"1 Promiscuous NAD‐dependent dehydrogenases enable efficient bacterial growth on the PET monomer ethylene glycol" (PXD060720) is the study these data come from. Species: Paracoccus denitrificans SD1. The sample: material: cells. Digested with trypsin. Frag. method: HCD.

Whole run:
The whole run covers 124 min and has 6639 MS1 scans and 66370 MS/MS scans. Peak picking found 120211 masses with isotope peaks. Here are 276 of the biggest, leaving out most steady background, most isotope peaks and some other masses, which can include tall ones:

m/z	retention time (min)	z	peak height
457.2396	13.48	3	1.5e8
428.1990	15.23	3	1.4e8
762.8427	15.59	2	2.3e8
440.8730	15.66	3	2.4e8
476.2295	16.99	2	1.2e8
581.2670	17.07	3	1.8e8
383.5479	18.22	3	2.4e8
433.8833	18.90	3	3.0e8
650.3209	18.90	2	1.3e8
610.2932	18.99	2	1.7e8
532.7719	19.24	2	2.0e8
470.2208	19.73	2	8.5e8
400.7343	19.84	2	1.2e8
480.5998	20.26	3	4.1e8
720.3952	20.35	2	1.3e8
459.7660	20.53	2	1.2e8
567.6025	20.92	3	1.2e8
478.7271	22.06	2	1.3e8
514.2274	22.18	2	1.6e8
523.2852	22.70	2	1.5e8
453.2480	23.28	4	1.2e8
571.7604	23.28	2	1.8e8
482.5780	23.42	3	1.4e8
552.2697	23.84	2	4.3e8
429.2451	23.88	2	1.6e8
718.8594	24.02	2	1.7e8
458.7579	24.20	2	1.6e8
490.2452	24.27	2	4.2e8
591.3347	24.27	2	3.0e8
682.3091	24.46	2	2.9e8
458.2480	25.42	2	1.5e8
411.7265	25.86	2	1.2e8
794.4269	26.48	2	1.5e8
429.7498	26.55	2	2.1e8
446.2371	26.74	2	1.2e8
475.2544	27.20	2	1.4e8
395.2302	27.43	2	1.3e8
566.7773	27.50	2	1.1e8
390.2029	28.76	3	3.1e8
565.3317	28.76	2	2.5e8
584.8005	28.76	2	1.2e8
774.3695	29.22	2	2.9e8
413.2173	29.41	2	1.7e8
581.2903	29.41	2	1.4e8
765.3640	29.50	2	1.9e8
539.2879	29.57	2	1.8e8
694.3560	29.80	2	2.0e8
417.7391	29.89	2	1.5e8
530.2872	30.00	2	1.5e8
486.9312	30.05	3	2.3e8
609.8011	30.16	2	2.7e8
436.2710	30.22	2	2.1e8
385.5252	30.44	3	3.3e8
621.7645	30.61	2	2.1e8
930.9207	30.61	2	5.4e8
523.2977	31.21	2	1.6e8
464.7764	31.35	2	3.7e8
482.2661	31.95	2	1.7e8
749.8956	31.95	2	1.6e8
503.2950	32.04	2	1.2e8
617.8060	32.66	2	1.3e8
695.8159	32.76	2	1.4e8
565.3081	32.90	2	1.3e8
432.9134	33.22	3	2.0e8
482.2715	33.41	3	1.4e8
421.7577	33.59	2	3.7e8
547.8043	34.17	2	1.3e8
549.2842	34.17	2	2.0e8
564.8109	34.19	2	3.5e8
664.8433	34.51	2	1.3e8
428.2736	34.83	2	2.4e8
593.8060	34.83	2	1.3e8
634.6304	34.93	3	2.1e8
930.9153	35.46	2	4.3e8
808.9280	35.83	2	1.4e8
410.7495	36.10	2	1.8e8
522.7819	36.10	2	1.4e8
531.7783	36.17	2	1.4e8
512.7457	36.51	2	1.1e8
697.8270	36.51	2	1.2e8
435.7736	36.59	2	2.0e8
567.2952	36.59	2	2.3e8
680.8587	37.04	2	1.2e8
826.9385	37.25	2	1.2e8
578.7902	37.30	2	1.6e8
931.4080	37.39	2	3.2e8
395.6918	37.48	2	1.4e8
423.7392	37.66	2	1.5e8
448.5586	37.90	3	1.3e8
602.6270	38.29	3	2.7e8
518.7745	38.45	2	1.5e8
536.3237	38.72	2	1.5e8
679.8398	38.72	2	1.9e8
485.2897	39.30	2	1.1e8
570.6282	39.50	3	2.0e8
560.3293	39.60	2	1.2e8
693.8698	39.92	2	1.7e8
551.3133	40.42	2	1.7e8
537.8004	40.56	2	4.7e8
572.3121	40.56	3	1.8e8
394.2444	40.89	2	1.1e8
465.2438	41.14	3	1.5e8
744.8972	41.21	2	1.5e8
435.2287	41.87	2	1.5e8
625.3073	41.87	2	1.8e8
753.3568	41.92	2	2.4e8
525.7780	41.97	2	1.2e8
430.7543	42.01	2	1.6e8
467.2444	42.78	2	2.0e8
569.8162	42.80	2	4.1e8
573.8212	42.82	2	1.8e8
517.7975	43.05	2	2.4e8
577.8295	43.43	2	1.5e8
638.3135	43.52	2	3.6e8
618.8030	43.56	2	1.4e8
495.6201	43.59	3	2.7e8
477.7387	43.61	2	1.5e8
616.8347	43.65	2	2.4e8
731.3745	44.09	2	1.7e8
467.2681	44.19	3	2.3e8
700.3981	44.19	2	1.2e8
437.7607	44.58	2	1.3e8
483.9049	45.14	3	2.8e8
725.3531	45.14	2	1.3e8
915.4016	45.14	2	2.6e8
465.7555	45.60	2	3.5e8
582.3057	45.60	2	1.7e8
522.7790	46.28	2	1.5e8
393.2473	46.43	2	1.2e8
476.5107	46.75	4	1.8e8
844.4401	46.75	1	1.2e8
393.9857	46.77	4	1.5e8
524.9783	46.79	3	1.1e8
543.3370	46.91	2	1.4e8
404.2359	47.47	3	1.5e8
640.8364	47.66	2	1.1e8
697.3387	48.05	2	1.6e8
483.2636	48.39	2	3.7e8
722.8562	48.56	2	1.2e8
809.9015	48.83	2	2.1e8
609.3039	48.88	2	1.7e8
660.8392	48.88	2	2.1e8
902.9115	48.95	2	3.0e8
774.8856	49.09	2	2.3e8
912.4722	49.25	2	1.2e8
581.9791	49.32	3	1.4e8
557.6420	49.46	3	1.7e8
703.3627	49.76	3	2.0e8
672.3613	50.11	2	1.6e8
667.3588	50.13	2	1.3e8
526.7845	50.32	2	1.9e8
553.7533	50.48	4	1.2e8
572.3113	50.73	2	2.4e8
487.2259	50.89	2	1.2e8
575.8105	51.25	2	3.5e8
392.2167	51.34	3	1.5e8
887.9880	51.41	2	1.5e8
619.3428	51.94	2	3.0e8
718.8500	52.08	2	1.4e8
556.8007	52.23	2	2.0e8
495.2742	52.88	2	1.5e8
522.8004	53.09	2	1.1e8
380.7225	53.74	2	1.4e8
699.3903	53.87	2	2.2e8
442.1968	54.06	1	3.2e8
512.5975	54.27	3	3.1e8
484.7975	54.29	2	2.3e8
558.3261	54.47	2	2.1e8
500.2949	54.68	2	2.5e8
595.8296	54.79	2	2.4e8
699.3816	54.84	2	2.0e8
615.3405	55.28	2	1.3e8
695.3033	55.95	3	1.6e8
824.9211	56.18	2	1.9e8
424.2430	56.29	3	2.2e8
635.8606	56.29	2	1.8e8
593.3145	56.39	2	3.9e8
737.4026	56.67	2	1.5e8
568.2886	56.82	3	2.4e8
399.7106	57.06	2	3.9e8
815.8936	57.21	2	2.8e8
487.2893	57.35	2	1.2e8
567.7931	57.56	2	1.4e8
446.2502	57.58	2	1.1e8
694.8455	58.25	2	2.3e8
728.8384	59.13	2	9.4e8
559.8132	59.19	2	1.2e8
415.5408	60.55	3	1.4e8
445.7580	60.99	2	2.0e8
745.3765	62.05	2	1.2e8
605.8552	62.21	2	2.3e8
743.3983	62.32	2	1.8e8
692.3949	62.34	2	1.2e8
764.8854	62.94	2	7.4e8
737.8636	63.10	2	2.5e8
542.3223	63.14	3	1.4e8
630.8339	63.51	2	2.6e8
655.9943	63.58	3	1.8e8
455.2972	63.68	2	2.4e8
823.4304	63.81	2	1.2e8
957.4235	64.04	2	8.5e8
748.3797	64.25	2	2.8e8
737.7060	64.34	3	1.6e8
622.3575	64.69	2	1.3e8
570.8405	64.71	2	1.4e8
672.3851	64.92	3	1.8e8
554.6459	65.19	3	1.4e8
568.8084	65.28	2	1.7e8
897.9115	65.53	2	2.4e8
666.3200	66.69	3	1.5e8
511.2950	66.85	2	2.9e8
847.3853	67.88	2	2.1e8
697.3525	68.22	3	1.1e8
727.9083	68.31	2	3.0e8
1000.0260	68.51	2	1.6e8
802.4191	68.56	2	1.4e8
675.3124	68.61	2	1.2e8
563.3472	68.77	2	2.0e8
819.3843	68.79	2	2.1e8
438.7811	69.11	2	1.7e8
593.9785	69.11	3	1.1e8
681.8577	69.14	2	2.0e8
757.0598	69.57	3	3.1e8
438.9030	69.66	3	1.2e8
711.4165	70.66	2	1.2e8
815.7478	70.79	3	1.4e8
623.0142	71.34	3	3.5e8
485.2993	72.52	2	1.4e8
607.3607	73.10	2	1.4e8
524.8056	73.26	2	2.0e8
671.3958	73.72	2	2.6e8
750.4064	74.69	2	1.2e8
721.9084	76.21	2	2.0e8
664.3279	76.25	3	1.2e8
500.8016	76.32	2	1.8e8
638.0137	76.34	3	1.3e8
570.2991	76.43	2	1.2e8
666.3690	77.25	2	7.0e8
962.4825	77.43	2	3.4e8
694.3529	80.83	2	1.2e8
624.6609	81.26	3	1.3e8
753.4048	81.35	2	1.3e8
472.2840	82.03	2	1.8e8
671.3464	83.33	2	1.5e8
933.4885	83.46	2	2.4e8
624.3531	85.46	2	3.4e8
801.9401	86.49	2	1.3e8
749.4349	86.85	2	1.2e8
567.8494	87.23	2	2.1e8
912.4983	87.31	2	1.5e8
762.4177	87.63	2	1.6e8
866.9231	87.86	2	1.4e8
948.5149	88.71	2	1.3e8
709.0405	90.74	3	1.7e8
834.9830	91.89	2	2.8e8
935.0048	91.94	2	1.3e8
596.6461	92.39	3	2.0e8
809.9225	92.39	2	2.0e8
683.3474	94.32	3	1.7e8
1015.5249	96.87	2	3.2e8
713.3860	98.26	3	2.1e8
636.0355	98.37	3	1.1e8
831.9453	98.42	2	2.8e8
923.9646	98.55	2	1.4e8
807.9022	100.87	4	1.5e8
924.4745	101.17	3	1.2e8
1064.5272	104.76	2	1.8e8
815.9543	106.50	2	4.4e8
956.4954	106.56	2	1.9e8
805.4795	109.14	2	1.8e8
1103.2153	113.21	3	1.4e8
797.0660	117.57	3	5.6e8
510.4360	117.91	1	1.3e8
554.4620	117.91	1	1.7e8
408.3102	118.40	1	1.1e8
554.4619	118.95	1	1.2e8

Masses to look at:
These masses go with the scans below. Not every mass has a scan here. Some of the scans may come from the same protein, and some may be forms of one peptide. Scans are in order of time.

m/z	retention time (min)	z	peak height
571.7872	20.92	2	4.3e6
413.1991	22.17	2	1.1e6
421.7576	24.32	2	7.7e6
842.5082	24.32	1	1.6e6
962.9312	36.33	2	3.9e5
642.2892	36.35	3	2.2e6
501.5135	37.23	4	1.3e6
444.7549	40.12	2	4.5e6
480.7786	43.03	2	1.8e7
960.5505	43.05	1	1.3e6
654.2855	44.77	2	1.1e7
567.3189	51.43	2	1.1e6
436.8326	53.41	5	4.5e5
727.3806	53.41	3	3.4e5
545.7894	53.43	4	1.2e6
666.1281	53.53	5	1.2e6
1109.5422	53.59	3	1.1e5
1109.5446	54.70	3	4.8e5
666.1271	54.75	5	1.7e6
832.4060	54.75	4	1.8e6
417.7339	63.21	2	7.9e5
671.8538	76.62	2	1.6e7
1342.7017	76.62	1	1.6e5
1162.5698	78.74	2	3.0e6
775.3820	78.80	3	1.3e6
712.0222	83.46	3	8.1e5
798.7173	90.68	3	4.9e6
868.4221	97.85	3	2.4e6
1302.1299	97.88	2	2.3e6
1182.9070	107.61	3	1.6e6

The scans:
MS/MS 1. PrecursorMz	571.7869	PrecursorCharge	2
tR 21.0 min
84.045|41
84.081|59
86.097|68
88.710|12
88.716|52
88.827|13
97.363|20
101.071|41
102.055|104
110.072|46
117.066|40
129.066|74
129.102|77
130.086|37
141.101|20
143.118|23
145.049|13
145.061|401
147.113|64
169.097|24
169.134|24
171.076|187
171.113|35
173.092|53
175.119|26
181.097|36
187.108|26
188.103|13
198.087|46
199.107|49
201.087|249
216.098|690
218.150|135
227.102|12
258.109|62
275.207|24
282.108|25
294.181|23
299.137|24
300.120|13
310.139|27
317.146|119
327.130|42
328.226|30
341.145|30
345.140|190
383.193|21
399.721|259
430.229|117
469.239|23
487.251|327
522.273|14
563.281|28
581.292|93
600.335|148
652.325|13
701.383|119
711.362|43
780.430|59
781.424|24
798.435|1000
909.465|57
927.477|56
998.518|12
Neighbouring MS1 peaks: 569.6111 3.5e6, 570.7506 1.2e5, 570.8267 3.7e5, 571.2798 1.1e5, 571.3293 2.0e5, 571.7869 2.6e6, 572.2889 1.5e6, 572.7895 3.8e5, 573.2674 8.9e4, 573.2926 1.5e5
Shortlist:
1. SGAEPTLGPDAK	almost certain, 99%
Source protein: S-adenosylmethionine synthase (metK, A1B374)
Fragment matches:
ion	m/z
immonium E-H2O	84.05
immonium K-NH3	84.08
immonium L/I	86.10
internal GA-CO	101.07
immonium E	102.06
a(2)	117.07
internal GA	129.07
y(1)-H2O	129.10
y(1)-NH3	130.09
internal LG-CO	143.12
b(2)	145.06
y(1)	147.11
internal LG	171.11
internal AE-CO	173.09
internal PT-H2O	181.10
a(3)	188.10
b(3)-H2O	198.09
internal PT	199.11
internal AE	201.09
b(3)	216.10
y(2)	218.15
internal EP	227.10
internal GAE	258.11
a(4)	317.15
b(4)-H2O	327.13
internal GPDA	341.15
b(4)	345.14
internal LGPD	383.19
y(8) 2+	399.72
y(4)	430.23
y(5)-H2O	469.24
y(5)	487.25
internal PTLGPD	581.29
y(6)	600.34
y(7)	701.38
y(8)-H2O	780.43
y(8)	798.44
y(9)-H2O	909.47
y(9)	927.48
y(10)	998.52

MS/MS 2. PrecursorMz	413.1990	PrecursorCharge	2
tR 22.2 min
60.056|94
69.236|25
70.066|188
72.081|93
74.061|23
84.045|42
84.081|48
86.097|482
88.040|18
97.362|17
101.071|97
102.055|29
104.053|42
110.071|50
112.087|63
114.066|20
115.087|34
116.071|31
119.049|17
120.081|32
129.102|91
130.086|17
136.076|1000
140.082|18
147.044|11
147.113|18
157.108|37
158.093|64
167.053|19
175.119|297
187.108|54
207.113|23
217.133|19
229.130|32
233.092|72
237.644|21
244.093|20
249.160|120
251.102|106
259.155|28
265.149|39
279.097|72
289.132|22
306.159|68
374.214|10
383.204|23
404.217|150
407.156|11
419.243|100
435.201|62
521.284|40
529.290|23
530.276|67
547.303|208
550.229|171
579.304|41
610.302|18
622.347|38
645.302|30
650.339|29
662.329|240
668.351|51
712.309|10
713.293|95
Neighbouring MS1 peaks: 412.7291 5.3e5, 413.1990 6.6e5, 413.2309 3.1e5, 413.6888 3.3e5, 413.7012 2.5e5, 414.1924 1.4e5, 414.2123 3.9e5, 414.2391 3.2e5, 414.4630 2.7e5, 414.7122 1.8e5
Shortlist: unassigned
Part of the spectrum fits: RFFGAAR, charge 2, m/z 412.73; its peaks: y(1) 175.12, y(4) 374.21, y(5) 521.28, b(5) 579.30, b(6) 650.34, y(6) 668.35

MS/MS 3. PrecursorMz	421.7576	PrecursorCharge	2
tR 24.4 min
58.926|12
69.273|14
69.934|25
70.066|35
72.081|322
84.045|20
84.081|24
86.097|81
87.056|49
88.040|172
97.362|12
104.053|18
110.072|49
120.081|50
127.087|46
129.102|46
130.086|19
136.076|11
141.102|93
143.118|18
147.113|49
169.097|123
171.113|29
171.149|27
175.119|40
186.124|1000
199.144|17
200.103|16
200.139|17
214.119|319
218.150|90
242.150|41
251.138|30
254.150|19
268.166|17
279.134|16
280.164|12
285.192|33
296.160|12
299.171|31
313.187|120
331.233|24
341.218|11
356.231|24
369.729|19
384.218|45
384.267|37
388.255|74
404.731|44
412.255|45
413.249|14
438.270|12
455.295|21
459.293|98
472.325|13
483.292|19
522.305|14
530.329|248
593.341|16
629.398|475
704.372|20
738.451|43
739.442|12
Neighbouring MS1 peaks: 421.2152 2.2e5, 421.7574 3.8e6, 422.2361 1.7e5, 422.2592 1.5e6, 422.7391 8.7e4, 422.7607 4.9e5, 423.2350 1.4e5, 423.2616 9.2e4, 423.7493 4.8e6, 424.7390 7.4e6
Shortlist:
1. NVVAAGLAK	almost certain, 99%
Source protein: S-adenosylmethionine synthase (metK, A1B374)
Fragment matches:
ion	m/z
immonium V	72.08
immonium K-NH3	84.08
immonium L/I	86.10
a(1)	87.06
y(1)-H2O	129.10
y(1)-NH3	130.09
internal VA-CO	143.12
y(1)	147.11
internal VA	171.11
internal VV-CO	171.15
a(2)	186.12
internal VV	199.14
internal AAG	200.10
y(2)-H2O	200.14
b(2)	214.12
y(2)	218.15
internal VAA	242.15
a(3)	285.19
b(3)-NH3	296.16
internal VAAG	299.17
b(3)	313.19
y(3)	331.23
internal VVAA	341.22
y(4)	388.26
prec-NH3 2+	413.25
y(5)	459.29
y(6)	530.33
y(7)	629.40

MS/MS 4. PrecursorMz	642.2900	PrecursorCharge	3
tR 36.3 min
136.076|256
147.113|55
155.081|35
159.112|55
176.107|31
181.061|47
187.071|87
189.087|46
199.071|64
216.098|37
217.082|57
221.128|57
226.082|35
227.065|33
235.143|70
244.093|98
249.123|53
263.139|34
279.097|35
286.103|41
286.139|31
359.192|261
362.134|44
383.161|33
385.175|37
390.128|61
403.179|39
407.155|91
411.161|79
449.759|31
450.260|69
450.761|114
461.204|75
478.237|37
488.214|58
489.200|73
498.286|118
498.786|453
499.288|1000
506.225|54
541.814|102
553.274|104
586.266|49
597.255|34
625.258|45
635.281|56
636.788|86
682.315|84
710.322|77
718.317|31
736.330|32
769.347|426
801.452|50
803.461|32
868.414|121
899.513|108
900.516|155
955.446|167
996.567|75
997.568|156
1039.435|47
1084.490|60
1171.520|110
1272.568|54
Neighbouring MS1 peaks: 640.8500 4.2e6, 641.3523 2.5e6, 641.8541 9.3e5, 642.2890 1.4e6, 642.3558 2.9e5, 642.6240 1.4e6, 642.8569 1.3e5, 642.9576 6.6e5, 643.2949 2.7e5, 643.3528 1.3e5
Shortlist:
1. QDYVFTSESVSEGHPDK	almost certain, 99%
Source protein: S-adenosylmethionine synthase (metK, A1B374)
Fragment matches:
ion	m/z
immonium Y	136.08
y(1)	147.11
internal EG	187.07
internal TS	189.09
internal SE-H2O	199.07
a(2)	216.10
internal SE	217.08
internal FT-CO	221.13
b(2)-H2O	226.08
b(2)-NH3	227.07
internal YV-CO	235.14
b(2)	244.09
internal FT	249.12
internal YV	263.14
internal DY	279.10
y(3)	359.19
y(7) 2+	385.18
b(3)-NH3	390.13
internal SESV	403.18
b(3)	407.16
internal SEGH	411.16
y(4)-H2O	478.24
b(4)-H2O	488.21
b(4)-NH3	489.20
b(4)	506.23
y(5)	553.27
y(11) 2+	586.27
b(5)-H2O	635.28
y(12) 2+	636.79
y(6)	682.32
y(13) 2+	710.32
b(6)-H2O	736.33
y(7)	769.35
y(8)	868.41
y(9)	955.45
b(9)-H2O	1039.44
y(10)	1084.49
y(11)	1171.52
y(12)	1272.57

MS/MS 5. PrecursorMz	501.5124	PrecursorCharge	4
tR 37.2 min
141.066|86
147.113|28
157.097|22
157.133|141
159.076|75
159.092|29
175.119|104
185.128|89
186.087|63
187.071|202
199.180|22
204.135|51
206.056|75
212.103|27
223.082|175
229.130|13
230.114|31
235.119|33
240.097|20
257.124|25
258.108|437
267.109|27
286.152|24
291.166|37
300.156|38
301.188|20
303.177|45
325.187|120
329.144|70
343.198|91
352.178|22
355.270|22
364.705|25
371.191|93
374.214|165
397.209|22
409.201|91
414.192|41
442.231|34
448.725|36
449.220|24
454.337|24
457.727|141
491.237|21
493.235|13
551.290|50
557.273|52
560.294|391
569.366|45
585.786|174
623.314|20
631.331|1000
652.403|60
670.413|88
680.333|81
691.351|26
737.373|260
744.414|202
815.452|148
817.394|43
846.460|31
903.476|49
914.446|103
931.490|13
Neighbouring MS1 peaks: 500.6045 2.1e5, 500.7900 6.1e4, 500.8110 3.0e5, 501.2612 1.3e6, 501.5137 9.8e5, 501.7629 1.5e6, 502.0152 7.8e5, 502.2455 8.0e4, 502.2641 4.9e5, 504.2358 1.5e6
Shortlist:
1. KIIVDTYGGAAPHGGGAFSGK	almost certain, 99%
Source protein: S-adenosylmethionine synthase (metK, A1B374)
Fragment matches:
ion	m/z
y(1)	147.11
internal GGA	186.09
y(2)	204.14
internal GGAA	257.12
y(3)	291.17
b(3)	355.27
y(9) 2+	409.20
y(10)-H2O 2+	448.73
b(4)	454.34
y(10) 2+	457.73
y(13) 2+	557.27
b(5)	569.37
y(14) 2+	585.79
y(7)	623.31
b(6)-H2O	652.40
b(6)	670.41
y(8)	680.33
y(9)	817.39
y(10)	914.45
Apparently also in the isolation window: ADAIAWAQR, charge 2, m/z 501.26; its peaks: y(1) 175.12, b(2) 187.07, b(3) 258.11, y(2) 303.18, b(4) 371.19, y(3) 374.21, b(5) 442.23, y(4) 560.29, y(5) 631.33, y(6) 744.41, y(7) 815.45

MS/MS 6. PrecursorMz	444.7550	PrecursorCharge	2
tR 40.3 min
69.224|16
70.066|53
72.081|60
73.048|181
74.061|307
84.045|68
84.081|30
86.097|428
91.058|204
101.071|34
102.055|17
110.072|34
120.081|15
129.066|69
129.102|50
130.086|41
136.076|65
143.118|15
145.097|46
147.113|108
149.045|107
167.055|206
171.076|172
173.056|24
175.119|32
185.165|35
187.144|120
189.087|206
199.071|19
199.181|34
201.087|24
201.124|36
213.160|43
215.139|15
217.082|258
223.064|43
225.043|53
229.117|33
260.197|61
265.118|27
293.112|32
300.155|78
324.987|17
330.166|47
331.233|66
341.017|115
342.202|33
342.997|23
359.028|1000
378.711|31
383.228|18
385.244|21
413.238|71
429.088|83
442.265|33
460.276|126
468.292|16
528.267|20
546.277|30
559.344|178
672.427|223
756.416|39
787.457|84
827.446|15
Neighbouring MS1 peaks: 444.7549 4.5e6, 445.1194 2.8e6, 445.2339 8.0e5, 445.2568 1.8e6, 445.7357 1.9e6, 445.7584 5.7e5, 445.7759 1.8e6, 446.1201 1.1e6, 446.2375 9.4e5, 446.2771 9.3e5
Shortlist:
1. TDLVEAIK	almost certain, 99%
Source protein: S-adenosylmethionine synthase (metK, A1B374)
Fragment matches:
ion	m/z
immonium V	72.08
a(1)	74.06
immonium E-H2O	84.05
immonium K-NH3	84.08
immonium L/I	86.10
immonium E	102.06
y(1)-H2O	129.10
y(1)-NH3	130.09
y(1)	147.11
a(2)	189.09
b(2)-H2O	199.07
b(2)	217.08
y(2)	260.20
internal VEA	300.16
b(3)	330.17
y(3)	331.23
internal LVE	342.20
internal LVEA	413.24
y(4)-H2O	442.27
y(4)	460.28
y(5)	559.34
y(6)	672.43
y(7)	787.46

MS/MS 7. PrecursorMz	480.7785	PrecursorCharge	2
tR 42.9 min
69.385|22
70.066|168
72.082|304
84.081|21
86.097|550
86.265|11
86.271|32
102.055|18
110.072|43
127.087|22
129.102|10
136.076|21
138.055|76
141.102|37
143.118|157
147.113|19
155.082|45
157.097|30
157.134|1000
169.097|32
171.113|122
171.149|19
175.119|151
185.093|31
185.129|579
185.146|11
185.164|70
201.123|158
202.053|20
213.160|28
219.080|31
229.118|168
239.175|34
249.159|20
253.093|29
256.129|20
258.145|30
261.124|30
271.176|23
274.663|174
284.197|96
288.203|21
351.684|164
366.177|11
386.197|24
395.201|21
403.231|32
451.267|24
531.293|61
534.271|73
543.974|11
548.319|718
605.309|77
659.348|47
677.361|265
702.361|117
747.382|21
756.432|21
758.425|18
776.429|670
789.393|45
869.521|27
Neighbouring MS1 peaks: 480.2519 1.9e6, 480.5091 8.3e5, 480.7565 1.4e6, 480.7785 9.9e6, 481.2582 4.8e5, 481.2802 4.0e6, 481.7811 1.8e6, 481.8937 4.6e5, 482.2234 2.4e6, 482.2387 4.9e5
Shortlist:
1. AIVEPYIR	almost certain, 99%
Source protein: S-adenosylmethionine synthase (metK, A1B374)
Fragment matches:
ion	m/z
immonium P	70.07
immonium V	72.08
immonium L/I	86.10
immonium E	102.06
immonium Y	136.08
a(2)	157.13
y(1)	175.12
b(2)	185.13
internal IV-CO	185.16
internal VE-CO	201.12
internal IV	213.16
internal VE	229.12
internal PY	261.12
y(2)-NH3	271.18
y(4) 2+	274.66
b(3)	284.20
y(2)	288.20
y(3)	451.27
y(4)-NH3	531.29
y(4)	548.32
y(5)-H2O	659.35
y(5)	677.36
y(6)-H2O	758.43
y(6)	776.43
Apparently also in the isolation window: GLSPAMLDR, charge 2, m/z 480.25; its peaks: b(2) 171.11, b(3) 258.15, y(3) 403.23, y(4) 534.27, y(5) 605.31, y(6) 702.36, y(7) 789.39

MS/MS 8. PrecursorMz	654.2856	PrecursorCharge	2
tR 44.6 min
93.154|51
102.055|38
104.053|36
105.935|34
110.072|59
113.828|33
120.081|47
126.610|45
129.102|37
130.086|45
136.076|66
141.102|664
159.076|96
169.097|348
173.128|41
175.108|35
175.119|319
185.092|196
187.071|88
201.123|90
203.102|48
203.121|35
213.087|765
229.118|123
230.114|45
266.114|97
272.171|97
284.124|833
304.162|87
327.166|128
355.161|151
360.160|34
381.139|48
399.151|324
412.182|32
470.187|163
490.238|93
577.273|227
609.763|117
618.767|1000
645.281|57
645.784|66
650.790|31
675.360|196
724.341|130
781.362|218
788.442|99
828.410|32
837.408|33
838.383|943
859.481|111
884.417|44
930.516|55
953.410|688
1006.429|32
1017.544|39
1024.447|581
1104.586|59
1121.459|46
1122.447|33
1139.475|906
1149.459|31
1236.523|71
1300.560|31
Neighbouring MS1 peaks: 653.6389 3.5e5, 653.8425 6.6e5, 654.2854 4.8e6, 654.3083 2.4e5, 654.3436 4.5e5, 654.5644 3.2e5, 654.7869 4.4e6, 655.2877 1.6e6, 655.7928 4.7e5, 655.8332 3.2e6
Shortlist:
1. APDADGGFSWER	almost certain, 99%
Source protein: S-adenosylmethionine synthase (metK, A1B374)
Fragment matches:
ion	m/z
immonium E	102.06
immonium F	120.08
a(2)	141.10
internal DA-CO	159.08
b(2)	169.10
y(1)	175.12
internal PD-CO	185.09
internal DA	187.07
internal PD	213.09
b(3)-H2O	266.11
b(3)	284.12
y(2)	304.16
a(4)	327.17
b(4)	355.16
internal PDAD	399.15
b(5)	470.19
y(3)	490.24
y(4)	577.27
y(11)-H2O 2+	609.76
y(11) 2+	618.77
prec-H2O 2+	645.28
prec-H2O 2+ isotope	645.78
y(5)	724.34
y(6)	781.36
y(7)	838.38
y(8)	953.41
y(9)-H2O	1006.43
y(9)	1024.45
y(10)-H2O	1121.46
y(10)-NH3	1122.45
y(10)	1139.48
y(11)	1236.52

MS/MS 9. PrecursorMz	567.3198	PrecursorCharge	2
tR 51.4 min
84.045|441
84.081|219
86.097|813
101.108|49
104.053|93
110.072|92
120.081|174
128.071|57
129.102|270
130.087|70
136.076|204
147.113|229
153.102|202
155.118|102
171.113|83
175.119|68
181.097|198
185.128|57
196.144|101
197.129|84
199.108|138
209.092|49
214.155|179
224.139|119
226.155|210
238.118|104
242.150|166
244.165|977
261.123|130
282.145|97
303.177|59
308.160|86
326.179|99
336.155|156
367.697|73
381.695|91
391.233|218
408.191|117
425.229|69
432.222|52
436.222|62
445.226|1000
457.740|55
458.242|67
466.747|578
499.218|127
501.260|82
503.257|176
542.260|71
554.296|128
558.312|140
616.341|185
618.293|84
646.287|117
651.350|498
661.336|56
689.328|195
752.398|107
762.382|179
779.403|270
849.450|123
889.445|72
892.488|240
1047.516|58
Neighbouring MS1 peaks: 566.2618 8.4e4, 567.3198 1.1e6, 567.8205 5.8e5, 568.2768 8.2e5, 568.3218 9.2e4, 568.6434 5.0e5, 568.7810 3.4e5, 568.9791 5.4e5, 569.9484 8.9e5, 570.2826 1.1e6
Shortlist:
1. QLIYLAEGAR	almost certain, 99%
Source protein: Glycosyl transferase, group 1 (Pden_0840, A1B0A8)
Fragment matches:
ion	m/z
immonium E-H2O	84.05
immonium L/I	86.10
immonium Y	136.08
y(1)	175.12
a(2)	214.16
b(2)-H2O	224.14
b(2)	242.15
y(3)	303.18
y(7)-NH3 2+	381.70
y(4)	432.22
y(5)	503.26
prec-H2O 2+	558.31
y(6)	616.34
y(7)-NH3	762.38
y(7)	779.40
y(8)	892.49

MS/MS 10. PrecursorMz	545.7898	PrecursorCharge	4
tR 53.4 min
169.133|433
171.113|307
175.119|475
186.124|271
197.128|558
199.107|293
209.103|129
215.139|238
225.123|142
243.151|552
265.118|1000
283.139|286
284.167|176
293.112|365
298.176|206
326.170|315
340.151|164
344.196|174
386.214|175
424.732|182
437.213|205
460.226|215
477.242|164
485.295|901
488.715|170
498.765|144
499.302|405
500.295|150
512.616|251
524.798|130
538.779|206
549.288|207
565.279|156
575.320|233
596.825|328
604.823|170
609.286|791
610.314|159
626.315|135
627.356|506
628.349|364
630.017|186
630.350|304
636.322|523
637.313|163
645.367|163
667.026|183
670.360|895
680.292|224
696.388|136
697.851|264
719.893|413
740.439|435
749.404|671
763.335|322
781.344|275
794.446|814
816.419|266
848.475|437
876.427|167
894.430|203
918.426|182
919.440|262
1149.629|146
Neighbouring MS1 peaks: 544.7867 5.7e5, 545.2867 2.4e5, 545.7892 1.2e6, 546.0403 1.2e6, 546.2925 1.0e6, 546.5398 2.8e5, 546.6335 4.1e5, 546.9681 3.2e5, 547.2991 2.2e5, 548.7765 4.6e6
Shortlist:
1. YEN[Deamidated]GKPVEITSLVLSHQHK	highly likely, 95%
Source protein: S-adenosylmethionine synthase (metK, A1B374)
Fragment matches:
ion	m/z
a(2)	265.12
y(2)	284.17
b(2)	293.11
internal PVE	326.17
y(9) 2+	524.80
y(4)	549.29
y(10) 2+	575.32
y(17) 3+	630.02
y(17) 3+ isotope	630.35
y(5)	636.32
y(12) 2+	696.39
y(6)	749.40
y(14) 2+	794.45
b(15) 2+	816.42
y(7)	848.48
b(8)	918.43
y(10)	1149.63

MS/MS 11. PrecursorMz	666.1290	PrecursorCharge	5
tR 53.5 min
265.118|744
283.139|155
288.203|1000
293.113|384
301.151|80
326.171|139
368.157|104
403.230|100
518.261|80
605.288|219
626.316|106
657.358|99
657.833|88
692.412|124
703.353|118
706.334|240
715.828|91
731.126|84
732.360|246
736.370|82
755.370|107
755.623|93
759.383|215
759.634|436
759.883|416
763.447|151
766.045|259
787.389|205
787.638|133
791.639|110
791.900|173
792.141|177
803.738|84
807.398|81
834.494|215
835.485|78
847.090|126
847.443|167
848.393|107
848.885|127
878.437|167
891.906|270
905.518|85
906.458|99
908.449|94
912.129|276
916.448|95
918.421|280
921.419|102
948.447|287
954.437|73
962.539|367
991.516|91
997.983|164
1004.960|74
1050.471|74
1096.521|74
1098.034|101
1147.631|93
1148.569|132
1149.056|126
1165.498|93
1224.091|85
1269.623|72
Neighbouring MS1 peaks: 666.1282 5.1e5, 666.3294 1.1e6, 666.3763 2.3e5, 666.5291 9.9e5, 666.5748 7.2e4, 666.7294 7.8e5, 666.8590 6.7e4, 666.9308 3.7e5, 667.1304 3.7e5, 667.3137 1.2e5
Against scan 10, this peptide measures about 1146.48 Da heavier. Shared peaks include that scan's b(2) and b(8). Moved by the same mass, divided by the ion's charge: scan 10's y(9) 2+ to 1098.03 (y(19) 2+ here), y(10) 2+ to 1148.57 (y(20) 2+ here), y(12) 2+ to 1269.62 (y(22) 2+ here).
Shortlist:
1. YEN[Deamidated]GKPVEITSLVLSHQHKDESQTSDDIR	highly likely, 90%
Source protein: S-adenosylmethionine synthase (metK, A1B374)
Fragment matches:
ion	m/z
a(2)	265.12
y(2)	288.20
b(2)	293.11
internal N[Deamidated]GK	301.15
internal PVE	326.17
y(3)	403.23
y(4)	518.26
y(5)	605.29
b(12)-H2O 2+	657.83
y(18) 3+	703.35
y(6)	706.33
y(12) 2+	715.83
y(19) 3+	732.36
y(20) 3+	766.05
y(21) 3+	803.74
y(14) 2+	848.39
y(15) 2+	891.91
y(24) 3+	912.13
b(8)	918.42
y(8)	921.42
y(16) 2+	948.45
y(17) 2+	997.98
y(9)	1050.47
y(19) 2+	1098.03
y(20) 2+	1148.57
y(10)	1165.50
y(22) 2+	1269.62

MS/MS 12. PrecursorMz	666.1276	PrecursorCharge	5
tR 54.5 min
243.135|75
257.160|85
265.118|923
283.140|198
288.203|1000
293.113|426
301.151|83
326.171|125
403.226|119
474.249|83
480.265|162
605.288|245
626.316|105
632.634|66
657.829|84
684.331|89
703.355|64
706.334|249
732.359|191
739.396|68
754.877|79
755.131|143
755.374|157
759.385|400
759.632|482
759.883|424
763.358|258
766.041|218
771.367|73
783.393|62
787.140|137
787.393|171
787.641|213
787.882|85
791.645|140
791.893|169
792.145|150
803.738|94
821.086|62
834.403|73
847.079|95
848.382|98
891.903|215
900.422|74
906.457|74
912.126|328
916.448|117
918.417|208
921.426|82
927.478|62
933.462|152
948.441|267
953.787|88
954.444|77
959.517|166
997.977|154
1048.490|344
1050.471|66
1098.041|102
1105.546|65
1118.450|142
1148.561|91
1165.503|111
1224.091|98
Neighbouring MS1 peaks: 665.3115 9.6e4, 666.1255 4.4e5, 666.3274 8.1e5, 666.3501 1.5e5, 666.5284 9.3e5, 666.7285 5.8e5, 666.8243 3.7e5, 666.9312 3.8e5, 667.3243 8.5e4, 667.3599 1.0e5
The same precursor as scan 11. Shared peaks include scan 11's y(17) 2+, y(18) 3+, y(19) 2+, y(19) 3+, y(20) 2+, y(20) 3+, y(21) 3+ and y(24) 3+.
Shortlist:
1. YEN[Deamidated]GKPVEITSLVLSHQHKDESQTSDDIR	highly likely, 90%
Source protein: S-adenosylmethionine synthase (metK, A1B374)
Fragment matches:
ion	m/z
internal EI	243.14
a(2)	265.12
y(2)	288.20
b(2)	293.11
internal N[Deamidated]GK	301.15
internal PVE	326.17
y(3)	403.23
y(5)	605.29
y(16) 3+	632.63
b(12)-H2O 2+	657.83
y(18) 3+	703.36
y(6)	706.33
y(19) 3+	732.36
y(20) 3+	766.04
b(7)-H2O	771.37
y(21) 3+	803.74
y(7)	834.40
y(14) 2+	848.38
y(15) 2+	891.90
y(24) 3+	912.13
b(8)	918.42
y(8)	921.43
y(16) 2+	948.44
y(17) 2+	997.98
y(9)	1050.47
y(19) 2+	1098.04
y(20) 2+	1148.56
y(10)	1165.50

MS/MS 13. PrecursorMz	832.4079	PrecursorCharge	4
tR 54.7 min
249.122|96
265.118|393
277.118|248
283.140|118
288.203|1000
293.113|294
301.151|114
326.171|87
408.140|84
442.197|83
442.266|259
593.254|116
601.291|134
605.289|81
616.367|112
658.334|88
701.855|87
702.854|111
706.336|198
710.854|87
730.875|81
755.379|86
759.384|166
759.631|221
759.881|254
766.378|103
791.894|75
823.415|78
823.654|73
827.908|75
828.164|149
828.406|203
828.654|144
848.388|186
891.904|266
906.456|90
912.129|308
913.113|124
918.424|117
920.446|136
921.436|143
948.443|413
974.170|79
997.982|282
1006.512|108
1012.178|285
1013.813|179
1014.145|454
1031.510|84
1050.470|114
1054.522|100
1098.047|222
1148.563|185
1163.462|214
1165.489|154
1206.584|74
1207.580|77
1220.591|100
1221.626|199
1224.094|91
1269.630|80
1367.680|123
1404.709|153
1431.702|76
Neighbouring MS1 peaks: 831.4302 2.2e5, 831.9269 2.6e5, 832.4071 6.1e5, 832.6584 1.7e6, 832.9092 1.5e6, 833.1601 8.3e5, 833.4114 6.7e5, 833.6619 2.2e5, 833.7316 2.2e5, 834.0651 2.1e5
The same neutral mass as scan 12, in a different charge state and at about the same time. Recurring here: that scan's y(10), y(14) 2+, y(15) 2+, y(16) 2+, y(17) 2+, y(19) 2+, y(20) 2+ and y(24) 3+.
Shortlist:
1. YEN[Deamidated]GKPVEITSLVLSHQHKDESQTSDDIR	almost certain, 98%
Source protein: S-adenosylmethionine synthase (metK, A1B374)
Fragment matches:
ion	m/z
a(2)	265.12
y(2)	288.20
b(2)	293.11
internal N[Deamidated]GK	301.15
internal PVE	326.17
b(3)	408.14
b(5)	593.25
b(11)-H2O 2+	601.29
y(5)	605.29
b(12)-NH3 2+	658.33
y(6)	706.34
y(27) 4+	759.38
y(27) 4+ isotope	759.63
y(27) 4+ 2nd isotope	759.88
prec-H2O 4+	827.91
prec-H2O 4+ isotope	828.16
y(14) 2+	848.39
y(15) 2+	891.90
y(24) 3+	912.13
b(8)	918.42
y(8)	921.44
y(16) 2+	948.44
y(17) 2+	997.98
y(27) 3+	1012.18
b(27) 3+	1013.81
b(27) 3+ isotope	1014.15
b(9)	1031.51
y(9)	1050.47
y(18) 2+	1054.52
y(19) 2+	1098.05
y(20) 2+	1148.56
y(10)	1165.49
y(22) 2+	1269.63
y(24) 2+	1367.68

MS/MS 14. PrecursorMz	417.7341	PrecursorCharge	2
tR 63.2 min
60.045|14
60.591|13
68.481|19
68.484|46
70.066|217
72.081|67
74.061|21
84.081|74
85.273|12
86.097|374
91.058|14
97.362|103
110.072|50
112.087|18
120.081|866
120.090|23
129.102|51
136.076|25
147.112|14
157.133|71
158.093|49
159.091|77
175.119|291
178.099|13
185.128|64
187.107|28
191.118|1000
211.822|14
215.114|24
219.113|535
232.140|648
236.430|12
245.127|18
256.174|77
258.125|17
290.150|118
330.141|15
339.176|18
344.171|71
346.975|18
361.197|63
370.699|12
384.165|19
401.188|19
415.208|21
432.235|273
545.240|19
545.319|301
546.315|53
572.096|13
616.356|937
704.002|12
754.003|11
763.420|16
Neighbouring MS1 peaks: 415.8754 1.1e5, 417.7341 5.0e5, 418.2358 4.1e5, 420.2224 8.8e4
Shortlist:
1. AFALAWR	almost certain, 99%
Source protein: Glycosyl transferase, group 1 (Pden_0840, A1B0A8)
Fragment matches:
ion	m/z
immonium L/I	86.10
immonium R-NH3	112.09
immonium F	120.08
internal AL-CO	157.13
y(1)-NH3	158.09
immonium W	159.09
y(1)	175.12
internal AL	185.13
a(2)	191.12
b(2)	219.11
internal AW	258.13
b(3)	290.15
y(2)-NH3	344.17
y(2)	361.20
y(3)-NH3	415.21
y(3)	432.24
y(4)	545.32
y(5)	616.36
y(6)	763.42

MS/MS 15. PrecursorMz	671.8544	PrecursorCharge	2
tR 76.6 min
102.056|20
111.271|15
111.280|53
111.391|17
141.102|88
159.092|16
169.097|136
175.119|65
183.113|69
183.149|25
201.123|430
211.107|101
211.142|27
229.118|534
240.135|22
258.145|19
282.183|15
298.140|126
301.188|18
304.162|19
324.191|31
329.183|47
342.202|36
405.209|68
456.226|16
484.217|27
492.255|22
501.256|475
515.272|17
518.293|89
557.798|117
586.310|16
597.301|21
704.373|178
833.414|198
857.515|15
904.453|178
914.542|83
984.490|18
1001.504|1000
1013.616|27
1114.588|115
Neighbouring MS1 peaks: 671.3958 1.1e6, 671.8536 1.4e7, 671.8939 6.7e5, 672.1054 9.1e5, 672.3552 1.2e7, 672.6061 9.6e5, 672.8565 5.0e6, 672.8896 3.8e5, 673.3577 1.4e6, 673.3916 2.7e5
Shortlist:
1. EVLPAEWLTER	almost certain, 99%
Source protein: S-adenosylmethionine synthase (metK, A1B374)
Fragment matches:
ion	m/z
a(1)	102.06
internal PA-CO	141.10
immonium W	159.09
internal PA	169.10
y(1)	175.12
internal LP-CO	183.15
a(2)	201.12
b(2)-H2O	211.11
internal LP	211.14
b(2)	229.12
internal LPA	282.18
internal PAE	298.14
y(2)	304.16
b(3)-H2O	324.19
b(3)	342.20
y(3)	405.21
internal PAEW	484.22
y(8)-H2O 2+	492.26
y(8) 2+	501.26
y(4)	518.29
y(9) 2+	557.80
internal PAEWL	597.30
y(5)	704.37
y(6)	833.41
y(7)	904.45
y(8)	1001.50
y(9)	1114.59
Apparently also in the isolation window: VSAAVGGNLLTALR, charge 2, m/z 671.40; its peaks: b(3) 258.15, b(4) 329.18, y(8) 857.52, y(9) 914.54, y(10) 1013.62

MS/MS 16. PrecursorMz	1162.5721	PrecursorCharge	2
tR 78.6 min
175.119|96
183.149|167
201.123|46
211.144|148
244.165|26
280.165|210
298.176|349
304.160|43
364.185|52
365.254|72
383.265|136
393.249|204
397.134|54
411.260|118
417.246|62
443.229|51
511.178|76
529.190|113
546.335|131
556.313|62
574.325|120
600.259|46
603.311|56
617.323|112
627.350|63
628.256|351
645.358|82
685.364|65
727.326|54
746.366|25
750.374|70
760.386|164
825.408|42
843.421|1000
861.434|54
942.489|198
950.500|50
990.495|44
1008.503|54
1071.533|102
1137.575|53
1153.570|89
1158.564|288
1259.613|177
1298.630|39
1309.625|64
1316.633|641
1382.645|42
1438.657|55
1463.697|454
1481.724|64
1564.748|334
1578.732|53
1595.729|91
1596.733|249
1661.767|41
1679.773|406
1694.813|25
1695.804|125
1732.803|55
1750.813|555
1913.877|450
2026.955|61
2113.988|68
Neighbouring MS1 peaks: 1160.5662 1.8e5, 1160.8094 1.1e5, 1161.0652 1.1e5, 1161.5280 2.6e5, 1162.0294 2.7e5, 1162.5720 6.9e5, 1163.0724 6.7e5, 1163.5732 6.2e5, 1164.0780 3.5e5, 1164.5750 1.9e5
Shortlist:
1. PLSIYADTFGTSEVPEAEIER	almost certain, 99%
Source protein: S-adenosylmethionine synthase (metK, A1B374)
Fragment matches:
ion	m/z
y(1)	175.12
a(2)	183.15
internal LS	201.12
b(2)	211.14
b(3)-H2O	280.17
b(3)	298.18
y(2)	304.16
internal SIY	364.19
a(4)	383.27
b(4)-H2O	393.25
b(4)	411.26
y(3)	417.25
b(5)-H2O	556.31
b(5)	574.33
y(5)	617.32
b(6)-H2O	627.35
b(6)	645.36
y(6)	746.37
b(7)	760.39
y(7)-H2O	825.41
y(7)	843.42
b(8)	861.43
y(8)	942.49
b(9)-H2O	990.50
b(9)	1008.50
y(9)	1071.53
prec-H2O 2+	1153.57
y(10)	1158.56
y(11)	1259.61
y(12)-H2O	1298.63
y(12)	1316.63
b(13)	1382.65
y(13)	1463.70
b(14)	1481.72
y(14)	1564.75
y(15)-H2O	1661.77
y(15)	1679.77
y(16)-H2O	1732.80
y(16)	1750.81
y(17)	1913.88
y(18)	2026.96
y(19)	2113.99

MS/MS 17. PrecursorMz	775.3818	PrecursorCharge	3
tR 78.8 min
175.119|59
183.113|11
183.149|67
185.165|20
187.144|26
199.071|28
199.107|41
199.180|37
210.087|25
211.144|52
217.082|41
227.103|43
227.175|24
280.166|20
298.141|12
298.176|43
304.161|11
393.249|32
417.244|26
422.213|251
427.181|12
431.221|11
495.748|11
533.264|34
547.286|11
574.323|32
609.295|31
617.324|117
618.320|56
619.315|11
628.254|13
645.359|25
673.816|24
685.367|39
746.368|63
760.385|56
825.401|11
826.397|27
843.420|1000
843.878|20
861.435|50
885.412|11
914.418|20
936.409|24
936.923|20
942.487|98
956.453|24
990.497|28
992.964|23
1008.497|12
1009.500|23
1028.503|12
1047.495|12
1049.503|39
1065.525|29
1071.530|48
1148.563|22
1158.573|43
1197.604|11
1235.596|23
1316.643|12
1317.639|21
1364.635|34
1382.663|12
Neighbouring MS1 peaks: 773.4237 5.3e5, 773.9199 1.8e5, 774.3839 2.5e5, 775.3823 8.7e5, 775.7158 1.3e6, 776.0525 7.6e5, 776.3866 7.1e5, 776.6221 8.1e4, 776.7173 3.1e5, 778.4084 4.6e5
Same neutral mass as scan 16, at another charge and at about the same time. Recurring here: that scan's y(3), y(5), y(6), y(7), y(8), y(9), y(10) and y(12).
Shortlist:
1. PLSIYADTFGTSEVPEAEIER	almost certain, 99%
Source protein: S-adenosylmethionine synthase (metK, A1B374)
Fragment matches:
ion	m/z
y(1)	175.12
a(2)	183.15
internal DT-H2O	199.07
internal PE-CO	199.11
b(2)	211.14
internal DT	217.08
internal PE	227.10
b(3)-H2O	280.17
internal PEA	298.14
b(3)	298.18
y(2)	304.16
b(4)-H2O	393.25
y(3)	417.24
y(7) 2+	422.21
internal PEAE	427.18
b(5)	574.32
y(5)	617.32
b(6)	645.36
y(6)	746.37
b(7)	760.39
y(7)-H2O	825.40
y(7)-NH3	826.40
y(7)	843.42
b(8)	861.44
y(8)	942.49
b(9)-H2O	990.50
b(9)	1008.50
b(10)	1065.53
y(9)	1071.53
b(11)-H2O	1148.56
y(10)	1158.57
b(12)-H2O	1235.60
y(12)	1316.64
b(13)-H2O	1364.64

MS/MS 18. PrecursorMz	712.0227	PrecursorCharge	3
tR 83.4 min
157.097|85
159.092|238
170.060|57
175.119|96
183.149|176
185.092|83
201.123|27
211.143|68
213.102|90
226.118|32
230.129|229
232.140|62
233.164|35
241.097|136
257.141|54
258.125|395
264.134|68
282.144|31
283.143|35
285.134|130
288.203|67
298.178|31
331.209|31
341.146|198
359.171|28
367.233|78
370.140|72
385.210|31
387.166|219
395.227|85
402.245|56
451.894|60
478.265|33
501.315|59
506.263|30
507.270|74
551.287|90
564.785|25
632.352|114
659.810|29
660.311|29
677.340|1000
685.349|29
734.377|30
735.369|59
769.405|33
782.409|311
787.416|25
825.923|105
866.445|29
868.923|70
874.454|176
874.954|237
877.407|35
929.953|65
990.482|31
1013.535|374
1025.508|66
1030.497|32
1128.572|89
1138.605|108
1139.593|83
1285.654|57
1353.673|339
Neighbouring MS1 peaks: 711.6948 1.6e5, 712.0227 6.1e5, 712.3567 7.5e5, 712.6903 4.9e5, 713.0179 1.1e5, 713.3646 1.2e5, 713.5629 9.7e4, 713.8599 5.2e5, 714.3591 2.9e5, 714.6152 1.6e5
Shortlist:
1. WAEPSPLPQDPFHMVAVGR	almost certain, 99%
Source protein: Glycosyl transferase, group 1 (Pden_0840, A1B0A8)
Fragment matches:
ion	m/z
internal VG	157.10
immonium W	159.09
y(1)	175.12
internal PL-CO	183.15
internal PS	185.09
internal PL	211.14
internal PQ	226.12
a(2)	230.13
y(2)	232.14
internal FH-CO	257.14
b(2)	258.13
internal PSP-H2O	264.13
internal PSP	282.14
internal FH	285.13
internal SPL	298.18
y(3)	331.21
internal PQD	341.15
a(3)	359.17
y(7) 2+	385.21
b(3)	387.17
internal PSPL	395.23
y(4)	402.25
y(5)	501.32
y(9) 2+	507.27
y(10) 2+	564.79
y(6)	632.35
y(12) 2+	677.34
y(14) 2+	782.41
y(15) 2+	825.92
y(16) 2+	874.45
y(16) 2+ isotope	874.95
y(9)	1013.54
y(12)	1353.67

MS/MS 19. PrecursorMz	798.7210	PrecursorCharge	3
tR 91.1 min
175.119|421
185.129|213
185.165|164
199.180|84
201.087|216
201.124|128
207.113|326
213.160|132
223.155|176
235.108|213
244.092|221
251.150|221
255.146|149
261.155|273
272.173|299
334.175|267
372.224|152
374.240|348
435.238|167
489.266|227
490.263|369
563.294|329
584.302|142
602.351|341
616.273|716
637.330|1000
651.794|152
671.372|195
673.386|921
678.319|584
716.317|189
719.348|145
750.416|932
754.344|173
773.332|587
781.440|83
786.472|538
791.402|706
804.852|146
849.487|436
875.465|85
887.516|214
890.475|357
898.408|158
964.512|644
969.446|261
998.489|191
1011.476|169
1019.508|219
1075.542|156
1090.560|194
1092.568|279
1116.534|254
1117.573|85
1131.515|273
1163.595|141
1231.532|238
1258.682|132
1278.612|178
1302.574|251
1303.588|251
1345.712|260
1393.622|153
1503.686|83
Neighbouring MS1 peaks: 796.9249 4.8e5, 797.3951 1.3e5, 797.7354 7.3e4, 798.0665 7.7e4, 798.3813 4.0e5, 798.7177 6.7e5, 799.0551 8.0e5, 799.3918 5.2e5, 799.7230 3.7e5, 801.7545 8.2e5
Shortlist:
1. FSFTVHGPEEFDNTLALDLGGK	almost certain, 99%
Source protein: Glycosyl transferase, group 1 (Pden_0840, A1B0A8)
Fragment matches:
ion	m/z
a(2)	207.11
b(2)	235.11
y(3)	261.16
y(4)	374.24
y(5)	489.27
y(6)	602.35
y(7)	673.39
b(6)	719.35
y(8)	786.47
b(14) 2+	804.85
y(9)	887.52
y(19)-NH3 2+	998.49
b(10)	1131.52
Apparently also in the isolation window: PGVTFHDGSAFDAQDVIFSLDR, charge 3, m/z 798.72; its peaks: y(1) 175.12, y(4) 490.26, y(5) 637.33, y(6) 750.42, y(7) 849.49, b(9) 898.41, y(8) 964.51, b(10) 969.45, y(9) 1092.57, b(12) 1231.53, b(13) 1302.57

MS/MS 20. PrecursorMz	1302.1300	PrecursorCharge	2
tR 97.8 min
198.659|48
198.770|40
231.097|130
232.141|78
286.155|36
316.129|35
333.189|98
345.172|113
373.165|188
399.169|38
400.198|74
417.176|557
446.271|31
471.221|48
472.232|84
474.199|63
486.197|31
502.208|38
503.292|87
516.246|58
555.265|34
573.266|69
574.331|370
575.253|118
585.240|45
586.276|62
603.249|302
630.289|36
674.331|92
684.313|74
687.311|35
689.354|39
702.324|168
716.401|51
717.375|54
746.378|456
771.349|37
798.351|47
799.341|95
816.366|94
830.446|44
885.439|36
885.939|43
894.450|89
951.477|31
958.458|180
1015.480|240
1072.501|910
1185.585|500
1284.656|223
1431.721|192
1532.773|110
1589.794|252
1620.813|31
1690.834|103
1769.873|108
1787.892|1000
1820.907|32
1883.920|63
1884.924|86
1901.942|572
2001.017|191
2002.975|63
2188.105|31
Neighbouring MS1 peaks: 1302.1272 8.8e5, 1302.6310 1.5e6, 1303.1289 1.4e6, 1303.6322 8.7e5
Shortlist:
1. TEWWVNPTGTFVIGGPDGDAGLTGR	almost certain, 99%
Source protein: S-adenosylmethionine synthase (metK, A1B374)
Fragment matches:
ion	m/z
b(2)	231.10
y(2)	232.14
internal WV	286.16
internal EW	316.13
y(3)	333.19
internal WW-CO	345.17
internal WW	373.17
b(3)-H2O	399.17
internal WVN	400.20
b(3)	417.18
y(4)	446.27
internal WWV	472.23
internal EWW	502.21
y(5)	503.29
y(6)	574.33
b(4)-H2O	585.24
internal WWVN	586.28
a(5)	674.33
b(5)-H2O	684.31
y(7)	689.35
b(5)	702.32
y(8)	746.38
b(6)-H2O	798.35
b(6)-NH3	799.34
b(6)	816.37
y(19)-H2O 2+	885.44
y(19)-NH3 2+	885.94
y(19) 2+	894.45
y(20) 2+	951.48
y(10)	958.46
y(11)	1015.48
y(12)	1072.50
y(13)	1185.59
y(14)	1284.66
y(15)	1431.72
y(16)	1532.77
y(17)	1589.79
y(18)	1690.83
y(19)-H2O	1769.87
y(19)	1787.89
y(20)-H2O	1883.92
y(20)-NH3	1884.92
y(20)	1901.94
y(21)	2001.02

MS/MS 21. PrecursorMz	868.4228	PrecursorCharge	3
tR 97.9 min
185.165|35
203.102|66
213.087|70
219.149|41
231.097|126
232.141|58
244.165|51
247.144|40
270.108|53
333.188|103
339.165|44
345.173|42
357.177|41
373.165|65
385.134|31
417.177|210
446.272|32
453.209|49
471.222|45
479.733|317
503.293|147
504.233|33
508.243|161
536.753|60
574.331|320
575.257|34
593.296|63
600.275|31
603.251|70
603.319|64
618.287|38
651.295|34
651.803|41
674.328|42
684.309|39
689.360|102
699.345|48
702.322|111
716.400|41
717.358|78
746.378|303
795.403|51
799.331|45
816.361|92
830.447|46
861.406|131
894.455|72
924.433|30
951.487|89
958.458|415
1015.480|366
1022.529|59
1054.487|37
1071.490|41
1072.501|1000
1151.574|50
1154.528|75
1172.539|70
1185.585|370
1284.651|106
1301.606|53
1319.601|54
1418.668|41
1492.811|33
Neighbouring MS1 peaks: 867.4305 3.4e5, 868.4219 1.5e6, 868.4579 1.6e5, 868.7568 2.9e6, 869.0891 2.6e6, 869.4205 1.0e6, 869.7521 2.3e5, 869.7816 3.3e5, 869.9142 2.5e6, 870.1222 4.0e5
Same neutral mass as scan 20, at another charge and at about the same time. The peaks in common include scan 20's y(7), y(8), y(10), y(11), y(12), y(13), y(14) and y(19) 2+.
Shortlist:
1. TEWWVNPTGTFVIGGPDGDAGLTGR	almost certain, 99%
Source protein: S-adenosylmethionine synthase (metK, A1B374)
Fragment matches:
ion	m/z
a(2)	203.10
b(2)-H2O	213.09
internal FV-CO	219.15
b(2)	231.10
y(2)	232.14
internal FV	247.14
internal GPD	270.11
y(3)	333.19
internal WW-CO	345.17
internal PTGT	357.18
internal WW	373.17
internal PDGD	385.13
b(3)	417.18
y(4)	446.27
y(10)-NH3 2+	471.22
y(10) 2+	479.73
y(5)	503.29
y(11) 2+	508.24
y(12) 2+	536.75
y(6)	574.33
a(4)	575.26
y(13) 2+	593.30
b(4)	603.25
a(5)	674.33
b(5)-H2O	684.31
y(7)	689.36
b(5)	702.32
y(8)	746.38
y(17) 2+	795.40
b(6)	816.36
y(9)	861.41
y(19) 2+	894.46
y(10)	958.46
y(11)	1015.48
y(12)-H2O	1054.49
b(9)	1071.49
y(12)	1072.50
b(10)-H2O	1154.53
b(10)	1172.54
y(13)	1185.59
y(14)	1284.65
b(11)	1319.60
b(12)	1418.67

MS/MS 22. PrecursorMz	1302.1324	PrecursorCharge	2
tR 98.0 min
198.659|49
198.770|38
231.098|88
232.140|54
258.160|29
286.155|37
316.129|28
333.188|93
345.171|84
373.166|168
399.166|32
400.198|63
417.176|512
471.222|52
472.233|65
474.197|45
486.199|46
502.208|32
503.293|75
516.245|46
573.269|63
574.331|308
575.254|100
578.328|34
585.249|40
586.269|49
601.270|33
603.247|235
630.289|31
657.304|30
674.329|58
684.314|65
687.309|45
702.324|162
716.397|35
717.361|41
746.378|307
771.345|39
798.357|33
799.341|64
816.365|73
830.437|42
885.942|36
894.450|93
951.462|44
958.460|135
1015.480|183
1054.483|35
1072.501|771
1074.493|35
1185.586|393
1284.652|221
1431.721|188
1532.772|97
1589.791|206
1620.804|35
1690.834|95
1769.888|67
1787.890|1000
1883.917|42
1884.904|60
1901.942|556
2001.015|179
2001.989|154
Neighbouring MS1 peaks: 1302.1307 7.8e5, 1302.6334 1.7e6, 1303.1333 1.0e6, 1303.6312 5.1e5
The same neutral mass as scan 21, at another charge and at about the same time. The peaks in common include that scan's y(6), y(8), y(10), y(11), y(12), y(13), y(14) and y(19) 2+.
Shortlist:
1. TEWWVNPTGTFVIGGPDGDAGLTGR	almost certain, 99%
Source protein: S-adenosylmethionine synthase (metK, A1B374)
Fragment matches:
ion	m/z
b(2)	231.10
y(2)	232.14
internal WV-CO	258.16
internal WV	286.16
internal EW	316.13
y(3)	333.19
internal WW-CO	345.17
internal WW	373.17
b(3)-H2O	399.17
internal WVN	400.20
b(3)	417.18
internal WWV	472.23
internal EWW	502.21
y(5)	503.29
y(6)	574.33
b(4)-H2O	585.25
a(5)	674.33
b(5)-H2O	684.31
b(5)	702.32
y(8)	746.38
b(6)-H2O	798.36
b(6)-NH3	799.34
b(6)	816.37
y(19)-NH3 2+	885.94
y(19) 2+	894.45
y(20) 2+	951.46
y(10)	958.46
y(11)	1015.48
y(12)	1072.50
y(13)	1185.59
y(14)	1284.65
y(15)	1431.72
y(16)	1532.77
y(17)	1589.79
y(18)	1690.83
y(19)-H2O	1769.89
y(19)	1787.89
y(20)-H2O	1883.92
y(20)-NH3	1884.90
y(20)	1901.94
y(21)	2001.02

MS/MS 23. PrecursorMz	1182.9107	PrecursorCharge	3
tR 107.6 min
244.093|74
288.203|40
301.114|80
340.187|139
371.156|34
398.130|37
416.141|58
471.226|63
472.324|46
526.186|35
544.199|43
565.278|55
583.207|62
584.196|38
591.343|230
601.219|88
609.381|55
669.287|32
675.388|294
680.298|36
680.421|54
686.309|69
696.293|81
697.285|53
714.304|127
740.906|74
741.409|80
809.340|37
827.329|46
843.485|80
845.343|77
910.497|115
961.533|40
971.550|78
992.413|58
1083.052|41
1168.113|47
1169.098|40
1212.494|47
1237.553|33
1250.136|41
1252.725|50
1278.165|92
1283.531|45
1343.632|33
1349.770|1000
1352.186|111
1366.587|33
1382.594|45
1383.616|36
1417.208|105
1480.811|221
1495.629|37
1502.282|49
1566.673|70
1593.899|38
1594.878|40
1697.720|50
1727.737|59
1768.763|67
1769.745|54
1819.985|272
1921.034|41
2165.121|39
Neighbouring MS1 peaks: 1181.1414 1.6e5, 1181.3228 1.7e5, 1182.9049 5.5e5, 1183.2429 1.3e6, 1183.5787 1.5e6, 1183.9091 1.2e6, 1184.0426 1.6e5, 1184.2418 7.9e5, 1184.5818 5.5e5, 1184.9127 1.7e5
Shortlist:
1. DGAGDQGIMFGYAVDETPELMPAPIQYAHAILR	almost certain, 99%
Source protein: S-adenosylmethionine synthase (metK, A1B374)
Fragment matches:
ion	m/z
b(3)	244.09
y(2)	288.20
b(4)	301.11
internal PEL	340.19
b(5)-H2O	398.13
b(5)	416.14
internal PELM	471.23
y(4)	472.32
b(6)-H2O	526.19
b(6)	544.20
b(7)-H2O	583.21
b(7)-NH3	584.20
y(10) 2+	591.34
b(7)	601.22
y(5)	609.38
y(12) 2+	675.39
y(6)	680.42
a(8)	686.31
b(8)-H2O	696.29
b(8)-NH3	697.29
b(8)	714.30
y(13) 2+	740.91
y(13) 2+ isotope	741.41
b(9)-H2O	827.33
y(7)	843.49
b(9)	845.34
y(16) 2+	910.50
y(8)	971.55
b(10)	992.41
y(19) 2+	1083.05
y(21) 2+	1168.11
b(12)	1212.49
y(11)	1252.73
y(23) 2+	1278.17
b(13)	1283.53
y(12)	1349.77
b(14)	1382.59
y(25) 2+	1417.21
y(13)	1480.81
y(14)	1593.90
b(17)	1727.74
y(16)	1819.99
y(17)	1921.03
y(19)	2165.12

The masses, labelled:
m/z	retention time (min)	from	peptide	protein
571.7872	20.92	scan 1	SGAEPTLGPDAK	metK
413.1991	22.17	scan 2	no label	-
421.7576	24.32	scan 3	NVVAAGLAK	metK
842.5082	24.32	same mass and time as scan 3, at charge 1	NVVAAGLAK	metK
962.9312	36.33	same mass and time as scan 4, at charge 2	QDYVFTSESVSEGHPDK	metK
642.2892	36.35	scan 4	QDYVFTSESVSEGHPDK	metK
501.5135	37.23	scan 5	KIIVDTYGGAAPHGGGAFSGK	metK
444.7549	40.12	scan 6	TDLVEAIK	metK
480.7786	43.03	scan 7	AIVEPYIR	metK
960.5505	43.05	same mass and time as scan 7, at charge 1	AIVEPYIR	metK
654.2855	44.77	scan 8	APDADGGFSWER	metK
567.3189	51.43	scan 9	QLIYLAEGAR	Glycosyl transferase, group 1 (A1B0A8)
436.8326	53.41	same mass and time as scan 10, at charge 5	YEN[Deamidated]GKPVEITSLVLSHQHK	metK
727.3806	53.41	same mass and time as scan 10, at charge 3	YEN[Deamidated]GKPVEITSLVLSHQHK	metK
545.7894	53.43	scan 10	YEN[Deamidated]GKPVEITSLVLSHQHK	metK
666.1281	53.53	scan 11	YEN[Deamidated]GKPVEITSLVLSHQHKDESQTSDDIR	metK
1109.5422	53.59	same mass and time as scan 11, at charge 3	YEN[Deamidated]GKPVEITSLVLSHQHKDESQTSDDIR	metK
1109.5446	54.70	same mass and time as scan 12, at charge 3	YEN[Deamidated]GKPVEITSLVLSHQHKDESQTSDDIR	metK
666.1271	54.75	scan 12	YEN[Deamidated]GKPVEITSLVLSHQHKDESQTSDDIR	metK
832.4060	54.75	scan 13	YEN[Deamidated]GKPVEITSLVLSHQHKDESQTSDDIR	metK
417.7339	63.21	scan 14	AFALAWR	Glycosyl transferase, group 1 (A1B0A8)
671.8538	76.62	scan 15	EVLPAEWLTER	metK
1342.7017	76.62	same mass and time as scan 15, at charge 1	EVLPAEWLTER	metK
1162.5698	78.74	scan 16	PLSIYADTFGTSEVPEAEIER	metK
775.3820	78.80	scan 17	PLSIYADTFGTSEVPEAEIER	metK
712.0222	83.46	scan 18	WAEPSPLPQDPFHMVAVGR	Glycosyl transferase, group 1 (A1B0A8)
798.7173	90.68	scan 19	FSFTVHGPEEFDNTLALDLGGK	Glycosyl transferase, group 1 (A1B0A8)
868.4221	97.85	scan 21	TEWWVNPTGTFVIGGPDGDAGLTGR	metK
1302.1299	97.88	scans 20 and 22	TEWWVNPTGTFVIGGPDGDAGLTGR	metK
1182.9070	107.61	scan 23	DGAGDQGIMFGYAVDETPELMPAPIQYAHAILR	metK

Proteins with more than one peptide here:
- Scans 1, 3, 4, 5, 6, 7, 8, 10, 11, 12, 13, 15, 16, 17, 20, 21, 22 and 23: 13 peptides of S-adenosylmethionine synthase (metK, A1B374). These scans cover residues 4-20, 117-149, 157-168, 175-268, 287-295, 310-330 and 366-385 of its 388 residues.
- Scans 9, 14, 18 and 19: 4 peptides of Glycosyl transferase, group 1 (Pden_0840, A1B0A8). These scans cover residues 103-112, 148-169, 211-229 and 242-248 of its 401 residues.